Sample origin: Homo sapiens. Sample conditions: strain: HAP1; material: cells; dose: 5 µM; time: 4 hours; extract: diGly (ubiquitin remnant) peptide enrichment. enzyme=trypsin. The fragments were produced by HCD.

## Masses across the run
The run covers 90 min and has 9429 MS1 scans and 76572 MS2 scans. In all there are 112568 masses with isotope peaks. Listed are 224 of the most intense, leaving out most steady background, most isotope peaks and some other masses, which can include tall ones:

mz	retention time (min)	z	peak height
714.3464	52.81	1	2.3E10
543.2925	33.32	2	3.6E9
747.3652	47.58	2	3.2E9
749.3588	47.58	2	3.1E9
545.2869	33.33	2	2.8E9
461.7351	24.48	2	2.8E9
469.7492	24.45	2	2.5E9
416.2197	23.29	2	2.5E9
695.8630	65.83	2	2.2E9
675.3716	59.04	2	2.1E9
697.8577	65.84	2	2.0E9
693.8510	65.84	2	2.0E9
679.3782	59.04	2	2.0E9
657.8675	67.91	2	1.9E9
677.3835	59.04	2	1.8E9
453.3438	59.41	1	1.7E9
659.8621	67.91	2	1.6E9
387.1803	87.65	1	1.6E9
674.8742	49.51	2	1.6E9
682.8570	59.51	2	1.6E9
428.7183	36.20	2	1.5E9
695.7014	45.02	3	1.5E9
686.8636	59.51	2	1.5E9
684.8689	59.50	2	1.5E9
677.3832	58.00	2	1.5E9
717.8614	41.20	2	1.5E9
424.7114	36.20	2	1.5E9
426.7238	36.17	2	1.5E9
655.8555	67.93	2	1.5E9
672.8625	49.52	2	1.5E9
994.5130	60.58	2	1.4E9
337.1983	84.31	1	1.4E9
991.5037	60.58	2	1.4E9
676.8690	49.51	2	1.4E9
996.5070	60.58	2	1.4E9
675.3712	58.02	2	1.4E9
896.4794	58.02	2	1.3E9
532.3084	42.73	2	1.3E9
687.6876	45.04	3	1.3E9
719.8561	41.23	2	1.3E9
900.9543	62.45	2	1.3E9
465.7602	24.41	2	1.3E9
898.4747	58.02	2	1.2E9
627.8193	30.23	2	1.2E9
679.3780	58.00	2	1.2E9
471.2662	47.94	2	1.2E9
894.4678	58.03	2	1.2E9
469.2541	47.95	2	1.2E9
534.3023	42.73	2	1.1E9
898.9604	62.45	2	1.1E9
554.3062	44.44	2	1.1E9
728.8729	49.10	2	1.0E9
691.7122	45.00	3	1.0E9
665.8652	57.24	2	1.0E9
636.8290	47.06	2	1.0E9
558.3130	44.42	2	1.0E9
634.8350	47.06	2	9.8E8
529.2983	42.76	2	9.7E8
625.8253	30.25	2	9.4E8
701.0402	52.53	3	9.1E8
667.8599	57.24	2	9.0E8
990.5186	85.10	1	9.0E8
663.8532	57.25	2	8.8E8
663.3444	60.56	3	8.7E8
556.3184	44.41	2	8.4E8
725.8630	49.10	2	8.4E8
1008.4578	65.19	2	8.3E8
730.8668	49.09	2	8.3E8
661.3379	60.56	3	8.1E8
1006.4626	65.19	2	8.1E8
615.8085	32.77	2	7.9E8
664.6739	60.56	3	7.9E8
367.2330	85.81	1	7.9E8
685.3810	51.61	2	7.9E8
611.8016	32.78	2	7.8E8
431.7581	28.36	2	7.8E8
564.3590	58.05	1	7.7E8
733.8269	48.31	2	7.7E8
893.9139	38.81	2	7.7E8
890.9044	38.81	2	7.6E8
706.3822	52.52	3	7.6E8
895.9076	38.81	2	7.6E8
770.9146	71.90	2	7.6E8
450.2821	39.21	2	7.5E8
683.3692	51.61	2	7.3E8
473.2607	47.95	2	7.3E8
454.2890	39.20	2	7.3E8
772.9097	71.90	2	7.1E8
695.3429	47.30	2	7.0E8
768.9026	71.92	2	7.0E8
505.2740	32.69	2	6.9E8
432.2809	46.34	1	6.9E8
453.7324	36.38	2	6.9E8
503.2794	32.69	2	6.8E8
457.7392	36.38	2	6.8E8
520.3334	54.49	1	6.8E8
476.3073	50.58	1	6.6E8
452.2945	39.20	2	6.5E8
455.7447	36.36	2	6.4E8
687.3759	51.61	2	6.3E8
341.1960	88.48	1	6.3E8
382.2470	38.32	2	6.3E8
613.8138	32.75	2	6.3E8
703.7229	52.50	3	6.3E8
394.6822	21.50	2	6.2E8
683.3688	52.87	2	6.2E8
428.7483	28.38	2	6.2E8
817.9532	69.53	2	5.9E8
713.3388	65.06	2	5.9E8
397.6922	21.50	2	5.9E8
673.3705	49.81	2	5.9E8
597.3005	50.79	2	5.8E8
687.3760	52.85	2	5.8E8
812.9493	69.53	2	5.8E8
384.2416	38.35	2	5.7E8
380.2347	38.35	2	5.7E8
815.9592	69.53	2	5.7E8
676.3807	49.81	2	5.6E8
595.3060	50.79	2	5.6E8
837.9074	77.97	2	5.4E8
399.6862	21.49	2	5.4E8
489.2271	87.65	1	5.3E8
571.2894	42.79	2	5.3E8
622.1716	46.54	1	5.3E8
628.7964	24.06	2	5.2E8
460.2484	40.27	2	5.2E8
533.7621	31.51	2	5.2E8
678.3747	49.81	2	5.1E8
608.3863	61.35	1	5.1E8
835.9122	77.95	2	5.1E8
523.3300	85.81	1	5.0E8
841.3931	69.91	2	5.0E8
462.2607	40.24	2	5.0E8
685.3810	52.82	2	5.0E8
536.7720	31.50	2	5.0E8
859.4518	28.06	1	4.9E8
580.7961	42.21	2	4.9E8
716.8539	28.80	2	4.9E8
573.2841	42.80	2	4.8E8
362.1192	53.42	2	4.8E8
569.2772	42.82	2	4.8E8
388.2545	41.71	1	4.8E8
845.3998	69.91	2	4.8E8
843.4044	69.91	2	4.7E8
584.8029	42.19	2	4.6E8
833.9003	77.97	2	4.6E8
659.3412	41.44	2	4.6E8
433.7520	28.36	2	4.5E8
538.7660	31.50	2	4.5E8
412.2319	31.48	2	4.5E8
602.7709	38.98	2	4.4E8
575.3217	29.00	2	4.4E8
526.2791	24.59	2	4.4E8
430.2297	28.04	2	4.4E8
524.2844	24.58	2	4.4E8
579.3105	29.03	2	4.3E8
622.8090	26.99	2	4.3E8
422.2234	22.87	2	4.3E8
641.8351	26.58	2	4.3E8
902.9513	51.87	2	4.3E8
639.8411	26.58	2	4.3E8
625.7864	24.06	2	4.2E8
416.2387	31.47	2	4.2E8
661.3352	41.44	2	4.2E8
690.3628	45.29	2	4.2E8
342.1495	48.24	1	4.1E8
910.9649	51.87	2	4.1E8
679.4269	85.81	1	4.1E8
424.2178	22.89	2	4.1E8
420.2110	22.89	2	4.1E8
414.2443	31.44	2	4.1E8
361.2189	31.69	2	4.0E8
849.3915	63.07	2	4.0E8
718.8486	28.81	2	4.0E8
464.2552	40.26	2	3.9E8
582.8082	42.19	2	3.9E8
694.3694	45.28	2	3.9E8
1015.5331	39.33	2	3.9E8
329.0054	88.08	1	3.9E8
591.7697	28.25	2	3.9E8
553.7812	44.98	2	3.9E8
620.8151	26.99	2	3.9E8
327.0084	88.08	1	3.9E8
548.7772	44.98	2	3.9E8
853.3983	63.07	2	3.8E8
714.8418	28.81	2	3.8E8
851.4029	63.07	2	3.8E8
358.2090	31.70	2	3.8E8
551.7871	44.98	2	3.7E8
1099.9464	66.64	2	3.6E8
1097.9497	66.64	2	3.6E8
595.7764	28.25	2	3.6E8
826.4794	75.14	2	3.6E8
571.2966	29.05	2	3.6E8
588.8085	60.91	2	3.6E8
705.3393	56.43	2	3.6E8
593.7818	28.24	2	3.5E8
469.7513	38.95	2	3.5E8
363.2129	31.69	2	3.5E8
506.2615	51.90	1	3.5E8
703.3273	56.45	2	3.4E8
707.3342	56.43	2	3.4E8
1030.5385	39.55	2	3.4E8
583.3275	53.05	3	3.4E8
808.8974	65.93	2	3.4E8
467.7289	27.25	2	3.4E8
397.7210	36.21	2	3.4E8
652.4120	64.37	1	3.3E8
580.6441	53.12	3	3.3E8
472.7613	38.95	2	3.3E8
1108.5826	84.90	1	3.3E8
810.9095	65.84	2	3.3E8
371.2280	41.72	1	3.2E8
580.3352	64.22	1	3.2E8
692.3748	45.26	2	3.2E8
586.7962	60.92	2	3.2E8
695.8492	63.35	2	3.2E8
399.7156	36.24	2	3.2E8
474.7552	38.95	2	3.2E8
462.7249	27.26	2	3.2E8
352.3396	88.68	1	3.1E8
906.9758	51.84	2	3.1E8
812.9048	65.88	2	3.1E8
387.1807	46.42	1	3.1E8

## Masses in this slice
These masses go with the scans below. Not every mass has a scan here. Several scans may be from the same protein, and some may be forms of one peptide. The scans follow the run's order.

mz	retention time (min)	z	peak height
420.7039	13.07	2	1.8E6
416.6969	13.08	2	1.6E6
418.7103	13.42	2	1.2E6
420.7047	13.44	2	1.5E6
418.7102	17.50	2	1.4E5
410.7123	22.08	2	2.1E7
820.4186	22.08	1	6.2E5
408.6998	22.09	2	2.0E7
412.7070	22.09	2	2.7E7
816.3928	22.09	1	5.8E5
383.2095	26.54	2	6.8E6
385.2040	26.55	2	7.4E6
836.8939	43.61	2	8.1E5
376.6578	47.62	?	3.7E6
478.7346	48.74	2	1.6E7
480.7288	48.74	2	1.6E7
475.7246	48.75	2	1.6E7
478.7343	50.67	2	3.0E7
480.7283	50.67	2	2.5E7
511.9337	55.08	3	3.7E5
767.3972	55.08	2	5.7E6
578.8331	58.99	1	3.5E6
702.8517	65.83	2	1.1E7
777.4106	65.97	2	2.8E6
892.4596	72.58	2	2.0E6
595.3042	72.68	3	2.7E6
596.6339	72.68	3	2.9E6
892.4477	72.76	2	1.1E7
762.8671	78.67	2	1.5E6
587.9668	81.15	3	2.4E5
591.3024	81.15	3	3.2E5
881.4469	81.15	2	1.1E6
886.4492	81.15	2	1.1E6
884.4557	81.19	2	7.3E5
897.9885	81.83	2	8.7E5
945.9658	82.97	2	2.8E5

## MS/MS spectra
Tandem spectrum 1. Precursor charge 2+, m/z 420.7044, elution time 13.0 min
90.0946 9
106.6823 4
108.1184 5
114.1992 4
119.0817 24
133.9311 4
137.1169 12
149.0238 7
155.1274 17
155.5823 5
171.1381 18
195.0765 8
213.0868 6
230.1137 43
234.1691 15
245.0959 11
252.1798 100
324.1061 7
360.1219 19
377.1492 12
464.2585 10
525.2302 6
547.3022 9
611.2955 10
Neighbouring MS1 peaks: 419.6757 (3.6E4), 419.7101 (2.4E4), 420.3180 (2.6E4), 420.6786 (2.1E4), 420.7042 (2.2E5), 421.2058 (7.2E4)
Identified fragments: 155.1274: y1, 252.1798: y2, 464.2585: y4, 611.2955: y5, 230.1137: b2, 377.1492: b3, 137.1169: y1-H2O, 234.1691: y2-H2O, 213.0868: b2-NH3, 360.1219: b3-NH3, 525.2302: b5-CH4SO, 245.0959: internal M(ox)P
Peptide: TQM(ox)PDPK(+8), 99%
Protein: Zinc finger protein 706 (ZNF706, Q9Y5V0)

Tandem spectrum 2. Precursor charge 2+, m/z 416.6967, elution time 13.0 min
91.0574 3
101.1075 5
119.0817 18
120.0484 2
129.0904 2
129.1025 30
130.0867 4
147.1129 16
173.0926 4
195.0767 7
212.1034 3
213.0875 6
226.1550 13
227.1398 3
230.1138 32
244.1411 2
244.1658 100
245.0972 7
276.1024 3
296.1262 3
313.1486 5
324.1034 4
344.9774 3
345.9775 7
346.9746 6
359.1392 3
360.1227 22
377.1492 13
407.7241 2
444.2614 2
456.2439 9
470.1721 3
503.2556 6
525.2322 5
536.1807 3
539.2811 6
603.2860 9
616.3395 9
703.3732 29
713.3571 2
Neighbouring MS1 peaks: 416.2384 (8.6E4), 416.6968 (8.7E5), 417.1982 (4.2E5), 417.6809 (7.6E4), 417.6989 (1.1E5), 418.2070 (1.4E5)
Against scan 1, the neutral mass is about 8.02 Da lighter. The peaks in common include scan 1's b2 and b3. Moved by the same mass: that scan's y1 to 147.1129, y2 to 244.1658, y4 to 456.2439, y5 to 603.2860.
Identified fragments: 147.1129: y1, 244.1658: y2, 456.2439: y4, 603.2860: y5, 230.1138: b2, 377.1492: b3, 129.1025: y1-H2O, 130.0867: y1-NH3, 226.1550: y2-H2O, 227.1398: y2-NH3, 539.2811: y5-CH4SO, 212.1034: b2-H2O, 213.0875: b2-NH3, 313.1486: b3-CH4SO, 359.1392: b3-H2O, 360.1227: b3-NH3, 525.2322: b5-CH4SO, 245.0972: internal M(ox)P, 276.1024: internal QM(ox), 101.1075: Imm-K
Peptide: TQM(ox)PDPK, 99%
Protein: Zinc finger protein 706 (ZNF706, Q9Y5V0)

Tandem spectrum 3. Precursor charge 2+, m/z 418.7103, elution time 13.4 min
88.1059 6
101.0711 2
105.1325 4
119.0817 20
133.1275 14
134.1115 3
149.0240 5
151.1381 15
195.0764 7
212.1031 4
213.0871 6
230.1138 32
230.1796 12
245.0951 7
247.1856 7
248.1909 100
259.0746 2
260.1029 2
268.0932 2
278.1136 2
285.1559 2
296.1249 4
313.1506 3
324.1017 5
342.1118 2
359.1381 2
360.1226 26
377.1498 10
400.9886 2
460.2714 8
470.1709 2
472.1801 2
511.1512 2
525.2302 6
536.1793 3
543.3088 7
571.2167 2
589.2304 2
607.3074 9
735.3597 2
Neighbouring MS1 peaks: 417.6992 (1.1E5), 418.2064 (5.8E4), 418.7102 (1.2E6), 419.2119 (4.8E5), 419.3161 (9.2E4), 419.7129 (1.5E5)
Against scan 2, the neutral mass is about 4.03 Da heavier. The peaks in common include that scan's b2 and b3. Moved by the same mass: scan 2's y1 to 151.1381, y2 to 248.1909, y4 to 460.2714, y5 to 607.3074.
Identified fragments: 151.1381: y1, 248.1909: y2, 460.2714: y4, 607.3074: y5, 735.3597: y6, 230.1138: b2, 377.1498: b3, 589.2304: b5, 133.1275: y1-H2O, 134.1115: y1-NH3, 230.1796: y2-H2O, 543.3088: y5-CH4SO, 212.1031: b2-H2O, 213.0871: b2-NH3, 313.1506: b3-CH4SO, 359.1381: b3-H2O, 360.1226: b3-NH3, 525.2302: b5-CH4SO, 571.2167: b5-H2O, 245.0951: internal M(ox)P, 101.0711: Imm-Q
Peptide: TQM(ox)PDPK(+4), 99%
Protein: Zinc finger protein 706 (ZNF706, Q9Y5V0)

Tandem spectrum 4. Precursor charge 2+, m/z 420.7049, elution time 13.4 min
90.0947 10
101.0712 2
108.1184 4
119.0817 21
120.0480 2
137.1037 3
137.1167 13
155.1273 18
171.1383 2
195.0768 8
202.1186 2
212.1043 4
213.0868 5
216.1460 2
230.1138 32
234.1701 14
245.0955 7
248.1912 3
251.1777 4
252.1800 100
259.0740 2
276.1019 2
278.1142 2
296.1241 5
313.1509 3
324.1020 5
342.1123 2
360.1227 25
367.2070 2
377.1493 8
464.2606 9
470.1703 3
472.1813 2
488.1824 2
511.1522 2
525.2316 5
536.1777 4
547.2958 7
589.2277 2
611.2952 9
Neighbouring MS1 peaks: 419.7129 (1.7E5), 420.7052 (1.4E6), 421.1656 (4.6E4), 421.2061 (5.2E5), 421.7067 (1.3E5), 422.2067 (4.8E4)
Same precursor as scan 1 and at about the same time. The peaks in common include scan 1's b2, b3, y1, y2, y4 and y5.
Identified fragments: 155.1273: y1, 252.1800: y2, 367.2070: y3, 464.2606: y4, 611.2952: y5, 230.1138: b2, 377.1493: b3, 589.2277: b5, 137.1167: y1-H2O, 234.1701: y2-H2O, 547.2958: y5-CH4SO, 212.1043: b2-H2O, 213.0868: b2-NH3, 313.1509: b3-CH4SO, 360.1227: b3-NH3, 525.2316: b5-CH4SO, 202.1186: a2, 245.0955: internal M(ox)P, 276.1019: internal QM(ox), 488.1824: internal QM(ox)PD, 101.0712: Imm-Q
Peptide: TQM(ox)PDPK(+8), 99%
Protein: Zinc finger protein 706 (ZNF706, Q9Y5V0)

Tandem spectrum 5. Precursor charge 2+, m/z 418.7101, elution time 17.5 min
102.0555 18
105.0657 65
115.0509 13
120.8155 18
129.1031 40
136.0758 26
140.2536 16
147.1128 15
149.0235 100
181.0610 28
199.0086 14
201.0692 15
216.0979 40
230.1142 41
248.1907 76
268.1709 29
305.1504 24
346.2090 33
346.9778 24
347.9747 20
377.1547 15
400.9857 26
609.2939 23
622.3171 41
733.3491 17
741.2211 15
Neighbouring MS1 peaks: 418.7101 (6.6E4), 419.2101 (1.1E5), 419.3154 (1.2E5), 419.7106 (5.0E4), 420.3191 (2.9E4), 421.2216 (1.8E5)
The same precursor as scan 3, but 4 min later. Recurring here: that scan's b2, b3 and y2.
Identified fragments: 248.1907: y2, 230.1142: b2, 377.1547: b3
Peptide: TQM(ox)PDPK(+4), 55%
Protein: Zinc finger protein 706 (ZNF706, Q9Y5V0), if the peptide is right

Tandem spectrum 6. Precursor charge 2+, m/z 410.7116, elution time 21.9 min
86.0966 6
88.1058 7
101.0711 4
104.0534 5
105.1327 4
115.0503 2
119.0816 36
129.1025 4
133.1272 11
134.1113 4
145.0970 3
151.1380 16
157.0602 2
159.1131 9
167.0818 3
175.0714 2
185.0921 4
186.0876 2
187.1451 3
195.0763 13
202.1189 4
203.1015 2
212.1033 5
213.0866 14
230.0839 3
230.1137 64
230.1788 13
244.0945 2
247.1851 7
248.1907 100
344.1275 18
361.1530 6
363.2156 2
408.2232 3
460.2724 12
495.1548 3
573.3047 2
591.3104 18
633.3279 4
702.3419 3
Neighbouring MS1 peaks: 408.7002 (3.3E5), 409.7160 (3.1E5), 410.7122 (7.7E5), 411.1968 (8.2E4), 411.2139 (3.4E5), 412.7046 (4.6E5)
Compared with scan 3, this peptide measures about 16.00 Da lighter. Recurring here: scan 3's b2, y1, y2 and y4. Moved by the same mass: scan 3's b3 to 361.1530, y5 to 591.3104.
Identified fragments: 151.1380: y1, 248.1907: y2, 363.2156: y3, 460.2724: y4, 591.3104: y5, 230.1137: b2, 361.1530: b3, 133.1272: y1-H2O, 134.1113: y1-NH3, 230.1788: y2-H2O, 573.3047: y5-H2O, 702.3419: y6-NH3, 212.1033: b2-H2O, 213.0866: b2-NH3, 344.1275: b3-NH3, 202.1189: a2, 101.0711: Imm-Q, 104.0534: Imm-M
Peptide: TQMPDPK(+4), 99%
Protein: Zinc finger protein 706 (ZNF706, Q9Y5V0)

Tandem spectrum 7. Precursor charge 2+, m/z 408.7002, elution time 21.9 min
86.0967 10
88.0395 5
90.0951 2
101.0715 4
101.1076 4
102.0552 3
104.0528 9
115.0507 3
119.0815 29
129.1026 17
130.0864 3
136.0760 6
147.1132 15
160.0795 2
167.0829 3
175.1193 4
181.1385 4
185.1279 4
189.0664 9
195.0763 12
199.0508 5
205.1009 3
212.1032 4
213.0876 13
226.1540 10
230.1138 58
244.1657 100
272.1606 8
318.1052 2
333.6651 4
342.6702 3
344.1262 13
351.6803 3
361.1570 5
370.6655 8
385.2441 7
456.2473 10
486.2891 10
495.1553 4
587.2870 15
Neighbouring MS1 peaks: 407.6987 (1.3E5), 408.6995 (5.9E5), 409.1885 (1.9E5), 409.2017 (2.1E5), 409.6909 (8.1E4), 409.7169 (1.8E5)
Relative to scan 6, the neutral mass is about 4.02 Da lighter. Shared peaks include that scan's b2 and b3. Moved by the same mass: scan 6's y1 to 147.1132, y2 to 244.1657, y4 to 456.2473, y5 to 587.2870.
Identified fragments: 147.1132: y1, 244.1657: y2, 456.2473: y4, 587.2870: y5, 230.1138: b2, 361.1570: b3, 129.1026: y1-H2O, 130.0864: y1-NH3, 226.1540: y2-H2O, 212.1032: b2-H2O, 213.0876: b2-NH3, 344.1262: b3-NH3, 88.0395: Imm-D, 101.0715: Imm-Q, 101.1076: Imm-K, 104.0528: Imm-M
Peptide: TQMPDPK, 95%
Protein: Zinc finger protein 706 (ZNF706, Q9Y5V0)

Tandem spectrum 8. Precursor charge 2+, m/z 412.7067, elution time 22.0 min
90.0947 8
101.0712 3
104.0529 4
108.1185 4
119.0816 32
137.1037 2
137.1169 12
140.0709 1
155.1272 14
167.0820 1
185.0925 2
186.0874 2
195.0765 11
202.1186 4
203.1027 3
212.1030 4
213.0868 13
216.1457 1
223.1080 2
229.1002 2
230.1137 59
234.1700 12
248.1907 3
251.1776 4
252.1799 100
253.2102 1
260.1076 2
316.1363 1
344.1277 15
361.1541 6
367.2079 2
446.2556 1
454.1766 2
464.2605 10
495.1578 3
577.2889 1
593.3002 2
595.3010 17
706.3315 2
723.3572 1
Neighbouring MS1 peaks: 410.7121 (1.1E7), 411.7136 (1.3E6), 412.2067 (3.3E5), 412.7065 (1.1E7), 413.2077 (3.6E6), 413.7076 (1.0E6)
Compared with scan 7, the neutral mass is about 8.01 Da heavier. Recurring here: that scan's b2 and b3. Moved by the same mass: scan 7's y1 to 155.1272, y2 to 252.1799, y4 to 464.2605, y5 to 595.3010.
Identified fragments: 155.1272: y1, 252.1799: y2, 367.2079: y3, 464.2605: y4, 595.3010: y5, 723.3572: y6, 230.1137: b2, 361.1541: b3, 137.1169: y1-H2O, 234.1700: y2-H2O, 577.2889: y5-H2O, 706.3315: y6-NH3, 212.1030: b2-H2O, 213.0868: b2-NH3, 344.1277: b3-NH3, 202.1186: a2, 229.1002: internal MP, 260.1076: internal QM, 101.0712: Imm-Q, 104.0529: Imm-M
Peptide: TQMPDPK(+8), 99%
Protein: Zinc finger protein 706 (ZNF706, Q9Y5V0)

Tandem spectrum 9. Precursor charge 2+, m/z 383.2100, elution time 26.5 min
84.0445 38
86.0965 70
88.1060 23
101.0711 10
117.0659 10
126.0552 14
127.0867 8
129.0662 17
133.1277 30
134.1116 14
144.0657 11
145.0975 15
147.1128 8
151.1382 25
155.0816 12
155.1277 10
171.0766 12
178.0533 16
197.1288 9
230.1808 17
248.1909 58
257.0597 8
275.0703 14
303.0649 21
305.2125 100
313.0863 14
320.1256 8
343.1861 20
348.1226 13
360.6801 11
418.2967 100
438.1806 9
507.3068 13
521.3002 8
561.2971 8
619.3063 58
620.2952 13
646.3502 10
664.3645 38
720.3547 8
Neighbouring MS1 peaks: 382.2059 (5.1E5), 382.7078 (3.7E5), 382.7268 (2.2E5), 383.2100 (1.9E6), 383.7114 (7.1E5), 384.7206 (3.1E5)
Identified fragments: 151.1382: y1, 248.1909: y2, 133.1277: y1-H2O, 134.1116: y1-NH3, 230.1808: y2-H2O, 561.2971: y5-H2O
Peptide: VSPM(ox)SPK(+4), 45%
Protein: Retinitis pigmentosa 1-like 1 protein (RP1L1, Q8IWN7), if the peptide is right

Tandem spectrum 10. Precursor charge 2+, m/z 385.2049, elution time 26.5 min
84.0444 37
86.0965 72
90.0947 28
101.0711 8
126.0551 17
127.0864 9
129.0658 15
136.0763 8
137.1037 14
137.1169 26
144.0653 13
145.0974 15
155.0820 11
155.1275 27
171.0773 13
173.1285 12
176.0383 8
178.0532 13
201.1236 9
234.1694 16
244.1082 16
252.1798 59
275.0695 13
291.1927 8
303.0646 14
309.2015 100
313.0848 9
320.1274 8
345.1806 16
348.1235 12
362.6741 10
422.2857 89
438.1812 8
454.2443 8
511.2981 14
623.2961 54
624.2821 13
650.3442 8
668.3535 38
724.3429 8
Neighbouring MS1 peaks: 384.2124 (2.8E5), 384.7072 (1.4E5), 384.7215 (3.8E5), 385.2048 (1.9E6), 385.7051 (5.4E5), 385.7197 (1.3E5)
Identified fragments: 155.1275: y1, 252.1798: y2, 137.1169: y1-H2O, 234.1694: y2-H2O
Peptide: VSPM(ox)SPK(+8), 25%
Protein: Retinitis pigmentosa 1-like 1 protein (RP1L1, Q8IWN7), if the peptide is right

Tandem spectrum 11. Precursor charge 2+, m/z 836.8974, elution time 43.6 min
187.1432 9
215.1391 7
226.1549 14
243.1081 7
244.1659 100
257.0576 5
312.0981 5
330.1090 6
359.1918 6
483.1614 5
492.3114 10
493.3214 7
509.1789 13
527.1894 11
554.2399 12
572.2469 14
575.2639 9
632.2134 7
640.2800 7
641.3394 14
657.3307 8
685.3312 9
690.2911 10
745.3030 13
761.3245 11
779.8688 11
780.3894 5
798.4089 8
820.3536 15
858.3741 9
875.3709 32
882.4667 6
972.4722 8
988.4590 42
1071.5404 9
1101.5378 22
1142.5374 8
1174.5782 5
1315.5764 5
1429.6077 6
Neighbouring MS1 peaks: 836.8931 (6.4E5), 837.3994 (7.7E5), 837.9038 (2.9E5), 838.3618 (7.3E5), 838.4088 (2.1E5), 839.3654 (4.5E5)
Identified fragments: 244.1659: y2, 359.1918: y3, 575.2639: y5, 690.2911: y6, 761.3245: y7, 875.3709: y8, 988.4590: y9, 1101.5378: y10, 330.1090: b2, 572.2469: b3, 685.3312: b4, 798.4089: b5, 1429.6077: b11, 226.1549: y2-H2O, 312.0981: b2-H2O, 554.2399: b3-H2O
Peptide: C[+125.0477]TK[+114.0429]IINADSEDPK, 90%
Protein: 26S proteasome regulatory subunit 7 (PSMC2, P35998)

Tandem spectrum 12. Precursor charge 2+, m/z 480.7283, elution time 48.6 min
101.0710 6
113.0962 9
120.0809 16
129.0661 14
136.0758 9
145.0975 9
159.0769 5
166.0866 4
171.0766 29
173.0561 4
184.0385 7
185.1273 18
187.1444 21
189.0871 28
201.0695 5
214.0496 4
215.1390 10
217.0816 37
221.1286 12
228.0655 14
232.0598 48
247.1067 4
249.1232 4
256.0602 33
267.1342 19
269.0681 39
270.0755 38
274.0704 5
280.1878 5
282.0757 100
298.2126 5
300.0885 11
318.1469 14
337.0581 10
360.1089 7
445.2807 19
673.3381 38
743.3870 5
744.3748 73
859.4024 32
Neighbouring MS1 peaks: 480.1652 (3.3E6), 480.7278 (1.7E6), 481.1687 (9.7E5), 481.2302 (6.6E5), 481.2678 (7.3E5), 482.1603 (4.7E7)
Identified fragments: 185.1273: y1, 298.2126: y2, 445.2807: y3, 673.3381: y4, 744.3748: y5, 859.4024: y6, 217.0816: b2, 189.0871: a2, 120.0809: Imm-F
Peptide: TDAC[+125.0477]FIR[+10.0083], 90%
Protein: 26S proteasome regulatory subunit 7 (PSMC2, P35998)

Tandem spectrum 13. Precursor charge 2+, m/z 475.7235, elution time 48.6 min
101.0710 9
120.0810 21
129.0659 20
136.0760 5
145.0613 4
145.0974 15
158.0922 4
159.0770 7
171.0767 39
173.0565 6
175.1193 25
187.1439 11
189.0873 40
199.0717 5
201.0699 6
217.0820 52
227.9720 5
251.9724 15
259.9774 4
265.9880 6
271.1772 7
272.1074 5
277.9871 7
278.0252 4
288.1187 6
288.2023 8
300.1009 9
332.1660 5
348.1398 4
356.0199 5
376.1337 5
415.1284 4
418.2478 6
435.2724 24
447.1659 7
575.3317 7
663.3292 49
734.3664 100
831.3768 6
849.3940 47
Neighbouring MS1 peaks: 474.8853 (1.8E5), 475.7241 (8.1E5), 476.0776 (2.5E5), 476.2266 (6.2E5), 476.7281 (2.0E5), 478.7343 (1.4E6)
Relative to scan 12, the neutral mass is about 10.01 Da lighter. Recurring here: scan 12's b2. Moved by the same mass: scan 12's y1 to 175.1193, y2 to 288.2023, y3 to 435.2724, y4 to 663.3292, y5 to 734.3664.
Identified fragments: 175.1193: y1, 288.2023: y2, 435.2724: y3, 663.3292: y4, 332.1660: y4^2+, 734.3664: y5, 849.3940: y6, 217.0820: b2, 288.1187: b3, 158.0922: y1-NH3, 271.1772: y2-NH3, 418.2478: y3-NH3, 831.3768: y6-H2O, 199.0717: b2-H2O, 189.0873: a2, 272.1074: internal AC[+125.0477]-CO, 300.1009: internal AC[+125.0477], 348.1398: internal C[+125.0477]F-CO, 376.1337: internal C[+125.0477]F, 415.1284: internal DAC[+125.0477], 120.0810: Imm-F
Peptide: TDAC[+125.0477]FIR, 90%
Protein: 26S proteasome regulatory subunit 7 (PSMC2, P35998)

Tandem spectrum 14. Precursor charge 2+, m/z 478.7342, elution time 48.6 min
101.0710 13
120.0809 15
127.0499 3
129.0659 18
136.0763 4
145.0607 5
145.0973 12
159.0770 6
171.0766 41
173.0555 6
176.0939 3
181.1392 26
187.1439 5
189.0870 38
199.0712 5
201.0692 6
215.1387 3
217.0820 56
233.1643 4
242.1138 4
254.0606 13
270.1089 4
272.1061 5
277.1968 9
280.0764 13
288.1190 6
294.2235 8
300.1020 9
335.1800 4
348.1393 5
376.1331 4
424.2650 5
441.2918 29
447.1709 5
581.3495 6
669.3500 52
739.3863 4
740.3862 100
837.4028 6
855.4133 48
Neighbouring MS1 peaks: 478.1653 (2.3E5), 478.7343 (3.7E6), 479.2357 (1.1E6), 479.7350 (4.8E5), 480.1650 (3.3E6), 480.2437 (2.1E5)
Relative to scan 13, this peptide measures about 6.02 Da heavier. The peaks in common include that scan's b2 and b3. Moved by the same mass, divided by the ion's charge: that scan's y1 to 181.1392, y2 to 294.2235, y3 to 441.2918, y4 to 669.3500, y4^2+ to 335.1800.
Identified fragments: 181.1392: y1, 294.2235: y2, 441.2918: y3, 669.3500: y4, 335.1800: y4^2+, 740.3862: y5, 855.4133: y6, 217.0820: b2, 288.1190: b3, 277.1968: y2-NH3, 424.2650: y3-NH3, 837.4028: y6-H2O, 199.0712: b2-H2O, 270.1089: b3-H2O, 189.0870: a2, 272.1061: internal AC[+125.0477]-CO, 300.1020: internal AC[+125.0477], 348.1393: internal C[+125.0477]F-CO, 376.1331: internal C[+125.0477]F, 447.1709: internal AC[+125.0477]F, 120.0809: Imm-F
Peptide: TDAC[+125.0477]FIR[+6.0201], 90%
Protein: 26S proteasome regulatory subunit 7 (PSMC2, P35998)

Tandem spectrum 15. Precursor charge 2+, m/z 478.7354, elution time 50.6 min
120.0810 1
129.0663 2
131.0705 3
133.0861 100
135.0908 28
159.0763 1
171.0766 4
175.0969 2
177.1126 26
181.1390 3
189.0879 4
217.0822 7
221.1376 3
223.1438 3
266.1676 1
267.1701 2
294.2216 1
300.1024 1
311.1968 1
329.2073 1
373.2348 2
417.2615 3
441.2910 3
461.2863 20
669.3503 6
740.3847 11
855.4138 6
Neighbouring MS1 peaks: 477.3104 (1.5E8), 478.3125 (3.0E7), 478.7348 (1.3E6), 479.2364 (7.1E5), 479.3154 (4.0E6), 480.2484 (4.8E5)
Same precursor as scan 14, but 2 min later. The peaks in common include scan 14's b2, y1, y2, y3, y4, y5 and y6.
Identified fragments: 181.1390: y1, 294.2216: y2, 441.2910: y3, 669.3503: y4, 740.3847: y5, 855.4138: y6, 217.0822: b2, 189.0879: a2, 120.0810: Imm-F
Peptide: TDAC[+125.0477]FIR[+6.0201], 90%
Protein: 26S proteasome regulatory subunit 7 (PSMC2, P35998)

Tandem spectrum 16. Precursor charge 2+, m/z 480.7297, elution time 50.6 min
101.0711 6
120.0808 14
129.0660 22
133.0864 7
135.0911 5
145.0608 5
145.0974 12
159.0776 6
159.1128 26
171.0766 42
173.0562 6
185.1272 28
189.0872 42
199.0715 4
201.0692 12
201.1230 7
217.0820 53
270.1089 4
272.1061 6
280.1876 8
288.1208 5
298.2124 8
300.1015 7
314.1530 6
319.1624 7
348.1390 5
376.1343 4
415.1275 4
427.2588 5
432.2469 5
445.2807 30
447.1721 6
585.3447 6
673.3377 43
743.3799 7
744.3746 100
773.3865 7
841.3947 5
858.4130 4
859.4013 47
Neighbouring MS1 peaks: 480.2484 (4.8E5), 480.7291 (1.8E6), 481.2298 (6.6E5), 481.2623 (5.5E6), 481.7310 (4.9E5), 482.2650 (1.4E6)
The same precursor as scan 12, but 2 min later. The peaks in common include that scan's b2, y1, y2, y3, y4, y5 and y6.
Identified fragments: 185.1272: y1, 298.2124: y2, 445.2807: y3, 673.3377: y4, 744.3746: y5, 859.4013: y6, 217.0820: b2, 288.1208: b3, 841.3947: y6-H2O, 199.0715: b2-H2O, 270.1089: b3-H2O, 189.0872: a2, 272.1061: internal AC[+125.0477]-CO, 300.1015: internal AC[+125.0477], 348.1390: internal C[+125.0477]F-CO, 376.1343: internal C[+125.0477]F, 415.1275: internal DAC[+125.0477], 447.1721: internal AC[+125.0477]F, 120.0808: Imm-F
Peptide: TDAC[+125.0477]FIR[+10.0083], 90%
Protein: 26S proteasome regulatory subunit 7 (PSMC2, P35998)

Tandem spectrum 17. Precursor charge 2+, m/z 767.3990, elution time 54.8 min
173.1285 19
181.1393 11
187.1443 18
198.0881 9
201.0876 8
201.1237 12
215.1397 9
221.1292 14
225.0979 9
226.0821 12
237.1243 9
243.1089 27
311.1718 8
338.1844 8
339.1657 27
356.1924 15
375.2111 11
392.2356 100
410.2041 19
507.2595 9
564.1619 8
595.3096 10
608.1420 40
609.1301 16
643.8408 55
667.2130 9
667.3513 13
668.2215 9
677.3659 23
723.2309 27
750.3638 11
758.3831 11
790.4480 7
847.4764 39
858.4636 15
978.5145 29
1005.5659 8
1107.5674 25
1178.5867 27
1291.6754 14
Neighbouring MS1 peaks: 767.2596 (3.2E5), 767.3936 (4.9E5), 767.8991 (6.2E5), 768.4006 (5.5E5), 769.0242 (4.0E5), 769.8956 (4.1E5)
Identified fragments: 181.1393: y1, 392.2356: y3, 507.2595: y4, 677.3659: y6, 790.4480: y7, 847.4764: y8, 978.5145: y9, 1107.5674: y10, 1178.5867: y11, 1291.6754: y12, 243.1089: b2, 356.1924: b3, 375.2111: y3-NH3, 225.0979: b2-H2O, 226.0821: b2-NH3, 338.1844: b3-H2O, 339.1657: b3-NH3, 410.2041: b4-NH3, 758.3831: prec-H2O^2+, 201.0876: internal AE
Peptide: QNLAEMGLAVDPNR(+6), 99%
Protein: Nucleolar protein 16 (NOP16, Q9Y3C1)

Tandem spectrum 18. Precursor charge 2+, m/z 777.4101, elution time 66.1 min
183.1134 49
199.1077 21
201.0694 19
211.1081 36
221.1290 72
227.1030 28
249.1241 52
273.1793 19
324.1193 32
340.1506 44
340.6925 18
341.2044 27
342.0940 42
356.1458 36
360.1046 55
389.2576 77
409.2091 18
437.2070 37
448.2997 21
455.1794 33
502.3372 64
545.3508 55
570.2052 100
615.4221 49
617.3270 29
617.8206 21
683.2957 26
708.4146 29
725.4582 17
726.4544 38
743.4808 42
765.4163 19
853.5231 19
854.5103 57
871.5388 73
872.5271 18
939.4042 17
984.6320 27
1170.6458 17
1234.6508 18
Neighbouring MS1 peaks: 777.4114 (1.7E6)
Identified fragments: 389.2576: y2, 502.3372: y3, 615.4221: y4, 743.4808: y5, 871.5388: y6, 984.6320: y7, 211.1081: b2, 340.1506: b3, 455.1794: b4, 570.2052: b5, 683.2957: b6, 939.4042: b8, 726.4544: y5-NH3, 854.5103: y6-NH3, 183.1134: a2, 342.0940: internal EDD-H2O, 360.1046: internal EDD
Peptide: (pyro)-QVEDDIQQLLK(gg)K, 90%; else (pyro)-QVEDDIQQLLKK(gg), 10%
Same sequence; the site is what is uncertain.
Protein: 26S proteasome regulatory subunit 7 (PSMC2, P35998)

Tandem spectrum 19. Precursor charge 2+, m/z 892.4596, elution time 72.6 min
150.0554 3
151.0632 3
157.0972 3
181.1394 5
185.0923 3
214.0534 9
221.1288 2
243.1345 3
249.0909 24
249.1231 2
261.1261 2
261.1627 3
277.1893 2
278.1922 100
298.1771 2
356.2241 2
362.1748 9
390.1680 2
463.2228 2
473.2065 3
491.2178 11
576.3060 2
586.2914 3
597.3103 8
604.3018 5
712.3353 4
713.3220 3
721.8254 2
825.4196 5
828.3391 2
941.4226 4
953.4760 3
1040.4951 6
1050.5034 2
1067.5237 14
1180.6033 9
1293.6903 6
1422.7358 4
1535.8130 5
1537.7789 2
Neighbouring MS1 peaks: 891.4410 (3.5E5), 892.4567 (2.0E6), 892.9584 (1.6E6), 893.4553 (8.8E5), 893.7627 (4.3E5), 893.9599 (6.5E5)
Identified fragments: 181.1394: y1, 278.1922: y2, 597.3103: y5, 712.3353: y6, 825.4196: y7, 953.4760: y8, 1067.5237: y9, 1180.6033: y10, 1293.6903: y11, 1422.7358: y12, 1535.8130: y13, 249.0909: b2, 362.1748: b3, 491.2178: b4, 604.3018: b5, 261.1627: y2-NH3, 1050.5034: y9-NH3, 185.0923: b2-CH4SO, 298.1771: b3-CH4SO, 473.2065: b4-H2O, 586.2914: b5-H2O, 463.2228: a4, 576.3060: a5, 243.1345: internal LE, 261.1261: internal M(ox)L, 390.1680: internal M(ox)LE
Peptide: TM(ox)LELINQLDGFDPR(+6), 99%
Protein: 26S proteasome regulatory subunit 7 (PSMC2, P35998)

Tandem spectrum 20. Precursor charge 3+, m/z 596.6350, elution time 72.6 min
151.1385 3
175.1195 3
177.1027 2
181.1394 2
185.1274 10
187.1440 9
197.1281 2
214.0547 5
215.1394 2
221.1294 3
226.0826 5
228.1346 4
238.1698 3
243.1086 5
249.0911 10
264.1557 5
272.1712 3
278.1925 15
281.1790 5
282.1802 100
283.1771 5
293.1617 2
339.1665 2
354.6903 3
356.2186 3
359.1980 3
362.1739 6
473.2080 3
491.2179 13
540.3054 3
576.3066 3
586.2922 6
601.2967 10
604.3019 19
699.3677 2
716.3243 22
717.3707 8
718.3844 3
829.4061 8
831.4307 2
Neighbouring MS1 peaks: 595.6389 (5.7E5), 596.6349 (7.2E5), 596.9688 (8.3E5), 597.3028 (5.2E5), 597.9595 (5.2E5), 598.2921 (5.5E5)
Against scan 19, this peptide measures about 3.98 Da heavier. Shared peaks include scan 19's b2, b3, b4 and b5. Moved by the same mass: scan 19's y5 to 601.2967, y6 to 716.3243, y7 to 829.4061.
Identified fragments: 185.1274: y1, 282.1802: y2, 601.2967: y5, 716.3243: y6, 829.4061: y7, 249.0911: b2, 362.1739: b3, 491.2179: b4, 604.3019: b5, 831.4307: b7, 473.2080: b4-H2O, 540.3054: b5-CH4SO, 586.2922: b5-H2O, 576.3066: a5, 228.1346: internal IN, 243.1086: internal NQ, 356.2186: internal LEL
Peptide: TM(ox)LELINQLDGFDPR(+10), 99%
Protein: 26S proteasome regulatory subunit 7 (PSMC2, P35998)

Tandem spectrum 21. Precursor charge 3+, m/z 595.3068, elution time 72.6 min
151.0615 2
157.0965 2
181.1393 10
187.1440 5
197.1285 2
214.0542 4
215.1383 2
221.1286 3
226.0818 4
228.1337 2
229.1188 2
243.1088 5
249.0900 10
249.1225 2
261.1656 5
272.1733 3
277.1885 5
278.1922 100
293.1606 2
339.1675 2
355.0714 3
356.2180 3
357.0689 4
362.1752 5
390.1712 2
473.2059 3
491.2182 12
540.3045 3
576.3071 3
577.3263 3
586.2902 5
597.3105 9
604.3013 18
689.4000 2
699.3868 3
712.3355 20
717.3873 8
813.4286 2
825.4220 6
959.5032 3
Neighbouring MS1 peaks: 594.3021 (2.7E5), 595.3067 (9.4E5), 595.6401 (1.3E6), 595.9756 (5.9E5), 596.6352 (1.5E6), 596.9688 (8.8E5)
The same neutral mass as scan 19, in a different charge state and at about the same time. Recurring here: that scan's b3, b4, b5, y1, y2, y5, y6 and y7.
Identified fragments: 181.1393: y1, 278.1922: y2, 597.3105: y5, 712.3355: y6, 825.4220: y7, 249.0900: b2, 362.1752: b3, 491.2182: b4, 604.3013: b5, 717.3873: b6, 261.1656: y2-NH3, 473.2059: b4-H2O, 540.3045: b5-CH4SO, 586.2902: b5-H2O, 576.3071: a5, 228.1337: internal IN, 229.1188: internal LD, 243.1088: internal NQ, 356.2180: internal LEL, 390.1712: internal M(ox)LE
Peptide: TM(ox)LELINQLDGFDPR(+6), 99%
Protein: 26S proteasome regulatory subunit 7 (PSMC2, P35998)

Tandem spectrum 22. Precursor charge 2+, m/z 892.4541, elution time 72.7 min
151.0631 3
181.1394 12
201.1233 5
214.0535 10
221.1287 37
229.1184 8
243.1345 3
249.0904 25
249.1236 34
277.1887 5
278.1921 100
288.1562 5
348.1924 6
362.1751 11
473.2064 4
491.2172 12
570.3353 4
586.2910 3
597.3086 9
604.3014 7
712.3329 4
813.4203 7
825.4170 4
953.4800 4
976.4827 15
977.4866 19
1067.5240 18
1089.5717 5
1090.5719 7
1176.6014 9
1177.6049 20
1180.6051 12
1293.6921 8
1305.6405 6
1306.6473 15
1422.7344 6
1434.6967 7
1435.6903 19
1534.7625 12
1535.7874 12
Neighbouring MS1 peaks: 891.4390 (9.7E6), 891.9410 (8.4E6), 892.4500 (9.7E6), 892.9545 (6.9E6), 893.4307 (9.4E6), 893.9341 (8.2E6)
Same neutral mass as scan 21, at another charge and at about the same time. The peaks in common include scan 21's b3, b4, b5, y1, y2, y5, y6 and y7.
Identified fragments: 181.1394: y1, 278.1921: y2, 597.3086: y5, 712.3329: y6, 825.4170: y7, 953.4800: y8, 1067.5240: y9, 1180.6051: y10, 1293.6921: y11, 1422.7344: y12, 249.0904: b2, 362.1751: b3, 491.2172: b4, 604.3014: b5, 473.2064: b4-H2O, 586.2910: b5-H2O, 813.4203: b7-H2O, 201.1233: internal LD-CO, 229.1184: internal LD, 243.1345: internal LE
Peptide: TM(ox)LELINQLDGFDPR(+6), 99%
Protein: 26S proteasome regulatory subunit 7 (PSMC2, P35998)

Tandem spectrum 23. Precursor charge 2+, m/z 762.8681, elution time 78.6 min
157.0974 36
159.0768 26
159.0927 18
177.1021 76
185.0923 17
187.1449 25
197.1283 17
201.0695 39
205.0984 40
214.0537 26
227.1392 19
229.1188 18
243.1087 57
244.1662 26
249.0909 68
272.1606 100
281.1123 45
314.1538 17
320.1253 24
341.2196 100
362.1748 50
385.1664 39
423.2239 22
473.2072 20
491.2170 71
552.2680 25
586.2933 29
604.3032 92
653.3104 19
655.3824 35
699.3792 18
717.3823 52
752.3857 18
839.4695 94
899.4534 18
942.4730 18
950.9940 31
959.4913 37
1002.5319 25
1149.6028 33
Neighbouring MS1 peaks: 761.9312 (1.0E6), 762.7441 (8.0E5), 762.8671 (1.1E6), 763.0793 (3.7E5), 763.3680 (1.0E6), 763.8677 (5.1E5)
Relative to scan 22, this peptide measures about 259.17 Da lighter. Recurring here: scan 22's b2, b3, b4 and b5.
Identified fragments: 281.1123: y2, 249.0909: b2, 362.1748: b3, 491.2170: b4, 604.3032: b5, 717.3823: b6, 959.4913: b8, 320.1253: y3-H2O, 185.0923: b2-CH4SO, 473.2072: b4-H2O, 586.2933: b5-H2O, 699.3792: b6-H2O, 942.4730: b8-NH3, 341.2196: internal LIN
Peptide: TM(ox)LELINQLDGFD, 85%; else TM(ox)LELLNQLDGFD, 10%
The I/L forms fit the peaks equally well.
Protein: 26S proteasome regulatory subunit 7 (PSMC2, P35998) (or a close relative)

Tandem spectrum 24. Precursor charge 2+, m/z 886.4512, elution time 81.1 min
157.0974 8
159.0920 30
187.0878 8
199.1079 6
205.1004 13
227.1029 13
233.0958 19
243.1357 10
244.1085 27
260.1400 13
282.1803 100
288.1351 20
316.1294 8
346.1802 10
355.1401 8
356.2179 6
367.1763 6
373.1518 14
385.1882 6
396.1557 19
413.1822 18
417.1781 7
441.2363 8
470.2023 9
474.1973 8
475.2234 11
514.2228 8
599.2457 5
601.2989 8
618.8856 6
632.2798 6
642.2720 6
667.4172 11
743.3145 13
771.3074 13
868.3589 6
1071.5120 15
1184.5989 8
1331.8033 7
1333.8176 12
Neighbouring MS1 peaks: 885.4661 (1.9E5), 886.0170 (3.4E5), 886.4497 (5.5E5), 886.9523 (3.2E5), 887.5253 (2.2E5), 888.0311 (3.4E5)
Compared with scan 20, this peptide measures about 16.00 Da lighter. Shared peaks include that scan's y2 and y5. Moved by the same mass: scan 20's b2 to 233.0958, b3 to 346.1802, b4 to 475.2234.
Identified fragments: 282.1803: y2, 601.2989: y5, 1071.5120: y9, 1184.5989: y10, 233.0958: b2, 346.1802: b3, 475.2234: b4, 205.1004: a2, 356.2179: internal LEL, 417.1781: internal GFDP
Peptide: TMLELINQLDGFDPR(+10), 99%
Protein: 26S proteasome regulatory subunit 7 (PSMC2, P35998)

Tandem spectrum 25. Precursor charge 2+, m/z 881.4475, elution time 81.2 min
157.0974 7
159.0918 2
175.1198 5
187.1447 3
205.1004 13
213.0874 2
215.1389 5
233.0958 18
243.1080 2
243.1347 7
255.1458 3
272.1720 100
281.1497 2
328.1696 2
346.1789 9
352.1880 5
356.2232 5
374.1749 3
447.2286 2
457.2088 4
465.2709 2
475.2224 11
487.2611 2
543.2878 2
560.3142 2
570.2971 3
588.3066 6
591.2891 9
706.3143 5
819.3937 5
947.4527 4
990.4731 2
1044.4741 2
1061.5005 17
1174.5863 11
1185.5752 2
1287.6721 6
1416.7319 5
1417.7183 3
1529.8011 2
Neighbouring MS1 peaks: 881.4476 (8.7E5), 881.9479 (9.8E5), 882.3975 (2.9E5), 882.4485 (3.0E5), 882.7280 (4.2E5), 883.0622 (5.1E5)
Compared with scan 24, this peptide measures about 10.01 Da lighter. Recurring here: scan 24's b2, b3 and b4. Shifted by that mass: that scan's y2 to 272.1720, y5 to 591.2891, y9 to 1061.5005, y10 to 1174.5863.
Identified fragments: 175.1198: y1, 272.1720: y2, 591.2891: y5, 706.3143: y6, 819.3937: y7, 947.4527: y8, 1061.5005: y9, 1174.5863: y10, 1287.6721: y11, 1529.8011: y13, 233.0958: b2, 346.1789: b3, 475.2224: b4, 588.3066: b5, 255.1458: y2-NH3, 1044.4741: y9-NH3, 328.1696: b3-H2O, 457.2088: b4-H2O, 570.2971: b5-H2O, 205.1004: a2, 447.2286: a4, 560.3142: a5, 213.0874: internal DP, 215.1389: internal LE-CO, 243.1080: internal NQ, 243.1347: internal LE, 374.1749: internal MLE, 487.2611: internal MLEL
Peptide: TMLELINQLDGFDPR, 99%
Protein: 26S proteasome regulatory subunit 7 (PSMC2, P35998)

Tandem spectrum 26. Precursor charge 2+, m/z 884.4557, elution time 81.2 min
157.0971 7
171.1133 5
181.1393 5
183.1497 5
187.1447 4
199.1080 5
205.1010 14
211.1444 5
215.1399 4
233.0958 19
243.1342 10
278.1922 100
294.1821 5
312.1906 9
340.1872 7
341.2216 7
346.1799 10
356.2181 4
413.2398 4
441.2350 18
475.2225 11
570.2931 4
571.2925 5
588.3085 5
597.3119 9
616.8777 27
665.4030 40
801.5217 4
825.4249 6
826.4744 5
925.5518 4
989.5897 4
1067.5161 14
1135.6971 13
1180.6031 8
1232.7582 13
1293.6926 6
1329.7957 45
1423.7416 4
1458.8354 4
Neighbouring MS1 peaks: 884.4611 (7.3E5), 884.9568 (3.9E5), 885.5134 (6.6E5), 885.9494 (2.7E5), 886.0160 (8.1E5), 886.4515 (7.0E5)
Against scan 25, the neutral mass is about 6.02 Da heavier. Shared peaks include scan 25's b2, b3, b4 and b5. Shifted by that mass: scan 25's y1 to 181.1393, y2 to 278.1922, y5 to 597.3119, y7 to 825.4249, y9 to 1067.5161.
Identified fragments: 181.1393: y1, 278.1922: y2, 597.3119: y5, 825.4249: y7, 1067.5161: y9, 1180.6031: y10, 1293.6926: y11, 233.0958: b2, 346.1799: b3, 475.2225: b4, 588.3085: b5, 570.2931: b5-H2O, 205.1010: a2, 215.1399: internal LE-CO, 243.1342: internal LE, 341.2216: internal LIN, 356.2181: internal LEL
Peptide: TMLELINQLDGFDPR(+6), 99%
Protein: 26S proteasome regulatory subunit 7 (PSMC2, P35998)

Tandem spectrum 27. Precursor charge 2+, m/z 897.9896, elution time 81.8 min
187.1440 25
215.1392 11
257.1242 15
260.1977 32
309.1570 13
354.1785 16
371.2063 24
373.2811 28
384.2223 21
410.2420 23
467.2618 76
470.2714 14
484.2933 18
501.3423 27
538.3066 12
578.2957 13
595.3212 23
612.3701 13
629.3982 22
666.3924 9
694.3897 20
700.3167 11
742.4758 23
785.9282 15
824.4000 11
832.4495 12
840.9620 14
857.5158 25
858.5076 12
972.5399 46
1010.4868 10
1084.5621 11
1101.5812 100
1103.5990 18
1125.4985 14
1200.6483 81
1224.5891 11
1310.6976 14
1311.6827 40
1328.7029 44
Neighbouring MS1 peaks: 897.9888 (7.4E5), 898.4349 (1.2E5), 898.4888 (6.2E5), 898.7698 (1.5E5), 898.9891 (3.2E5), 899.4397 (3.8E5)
Identified fragments: 260.1977: y2, 373.2811: y3, 501.3423: y4, 629.3982: y5, 742.4758: y6, 857.5158: y7, 972.5399: y8, 1101.5812: y9, 1200.6483: y10, 1328.7029: y11, 785.9282: y12^2+, 467.2618: b3, 595.3212: b4, 694.3897: b5, 612.3701: y5-NH3, 1084.5621: y9-NH3, 1310.6976: y11-H2O, 1311.6827: y11-NH3, 578.2957: b4-NH3, 666.3924: a5, 257.1242: internal QQ, 371.2063: internal K(gg)Q, 470.2714: internal K(gg)QV
Peptide: (pyro)-QIK(gg)QVEDDIQQLLK, 99%
Protein: 26S proteasome regulatory subunit 7 (PSMC2, P35998)

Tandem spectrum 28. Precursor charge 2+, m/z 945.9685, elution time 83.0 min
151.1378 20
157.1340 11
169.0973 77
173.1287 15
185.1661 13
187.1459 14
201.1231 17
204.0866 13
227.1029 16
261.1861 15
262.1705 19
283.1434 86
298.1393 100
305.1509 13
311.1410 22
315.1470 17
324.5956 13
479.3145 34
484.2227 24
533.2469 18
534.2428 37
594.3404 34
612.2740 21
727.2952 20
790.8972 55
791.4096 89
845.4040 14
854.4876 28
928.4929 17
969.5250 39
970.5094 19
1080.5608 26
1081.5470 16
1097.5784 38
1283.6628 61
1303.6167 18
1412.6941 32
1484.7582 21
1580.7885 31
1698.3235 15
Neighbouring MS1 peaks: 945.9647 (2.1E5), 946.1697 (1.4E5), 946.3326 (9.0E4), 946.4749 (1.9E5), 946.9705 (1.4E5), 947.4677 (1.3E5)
Identified fragments: 151.1378: y1, 479.3145: y4, 594.3404: y5, 854.4876: y7, 969.5250: y8, 1097.5784: y9, 1283.6628: y10, 1412.6941: y11, 1580.7885: y13, 790.8972: y13^2+, 311.1410: b2, 261.1861: y2-H2O, 262.1705: y2-NH3, 1080.5608: y9-NH3, 283.1434: a2, 169.0973: internal PA, 173.1287: internal SL-CO, 201.1231: internal SL, 298.1393: internal PAE, 315.1470: internal WQ, 484.2227: internal PAEW, 612.2740: internal PAEWQ
Peptide: FYPAEWQDFLDSLQK(+4), 99%
Protein: Nucleolar protein 16 (NOP16, Q9Y3C1)

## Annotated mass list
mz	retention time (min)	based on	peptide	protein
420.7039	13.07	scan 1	TQM(ox)PDPK(+8)	ZNF706
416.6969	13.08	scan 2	TQM(ox)PDPK	ZNF706
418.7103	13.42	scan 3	TQM(ox)PDPK(+4)	ZNF706
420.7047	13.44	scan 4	TQM(ox)PDPK(+8)	ZNF706
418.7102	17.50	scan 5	TQM(ox)PDPK(+4) (uncertain)	ZNF706, if the peptide is right
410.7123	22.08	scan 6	TQMPDPK(+4)	ZNF706
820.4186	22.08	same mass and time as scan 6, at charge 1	TQMPDPK(+4)	ZNF706
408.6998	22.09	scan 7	TQMPDPK	ZNF706
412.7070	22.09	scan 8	TQMPDPK(+8)	ZNF706
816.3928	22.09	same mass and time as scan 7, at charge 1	TQMPDPK	ZNF706
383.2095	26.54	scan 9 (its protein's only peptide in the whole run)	VSPM(ox)SPK(+4) (only a guess)	RP1L1, if the peptide is right (rests on one peptide)
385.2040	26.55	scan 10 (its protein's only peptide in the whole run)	VSPM(ox)SPK(+8) (only a guess)	RP1L1, if the peptide is right (rests on one peptide)
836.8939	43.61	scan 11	C[+125.0477]TK[+114.0429]IINADSEDPK	PSMC2
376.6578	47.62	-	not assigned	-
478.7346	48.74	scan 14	TDAC[+125.0477]FIR[+6.0201]	PSMC2
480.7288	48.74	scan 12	TDAC[+125.0477]FIR[+10.0083]	PSMC2
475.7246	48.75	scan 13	TDAC[+125.0477]FIR	PSMC2
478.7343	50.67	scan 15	TDAC[+125.0477]FIR[+6.0201]	PSMC2
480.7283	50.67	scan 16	TDAC[+125.0477]FIR[+10.0083]	PSMC2
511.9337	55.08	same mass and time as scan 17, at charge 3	QNLAEMGLAVDPNR(+6)	NOP16
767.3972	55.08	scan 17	QNLAEMGLAVDPNR(+6)	NOP16
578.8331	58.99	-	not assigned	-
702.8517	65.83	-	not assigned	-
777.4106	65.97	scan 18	(pyro)-QVEDDIQQLLK(gg)K (site uncertain)	PSMC2
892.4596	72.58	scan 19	TM(ox)LELINQLDGFDPR(+6)	PSMC2
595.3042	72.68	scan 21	TM(ox)LELINQLDGFDPR(+6)	PSMC2
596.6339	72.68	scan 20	TM(ox)LELINQLDGFDPR(+10)	PSMC2
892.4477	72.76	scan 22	TM(ox)LELINQLDGFDPR(+6)	PSMC2
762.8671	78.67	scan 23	TM(ox)LELINQLDGFD	PSMC2 (or a close relative)
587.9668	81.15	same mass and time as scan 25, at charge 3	TMLELINQLDGFDPR	PSMC2
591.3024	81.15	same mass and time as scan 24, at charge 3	TMLELINQLDGFDPR(+10)	PSMC2
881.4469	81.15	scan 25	TMLELINQLDGFDPR	PSMC2
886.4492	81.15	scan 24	TMLELINQLDGFDPR(+10)	PSMC2
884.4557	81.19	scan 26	TMLELINQLDGFDPR(+6)	PSMC2
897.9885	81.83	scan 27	(pyro)-QIK(gg)QVEDDIQQLLK	PSMC2
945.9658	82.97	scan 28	FYPAEWQDFLDSLQK(+4)	NOP16

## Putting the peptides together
- Scans 11, 12, 13, 14, 15, 16, 18, 19, 20, 21, 22, 23, 24, 25, 26 and 27: 6 peptides of 26S proteasome regulatory subunit 7 (PSMC2, P35998). These scans cover residues 44-58, 98-110, 233-239 and 298-312 of its 433 residues. 1 of the peptides could also come from a close relative.
- Scans 17 and 28: 2 peptides of Nucleolar protein 16 (NOP16, Q9Y3C1). These scans cover residues 51-64 and 158-172 of its 178 residues.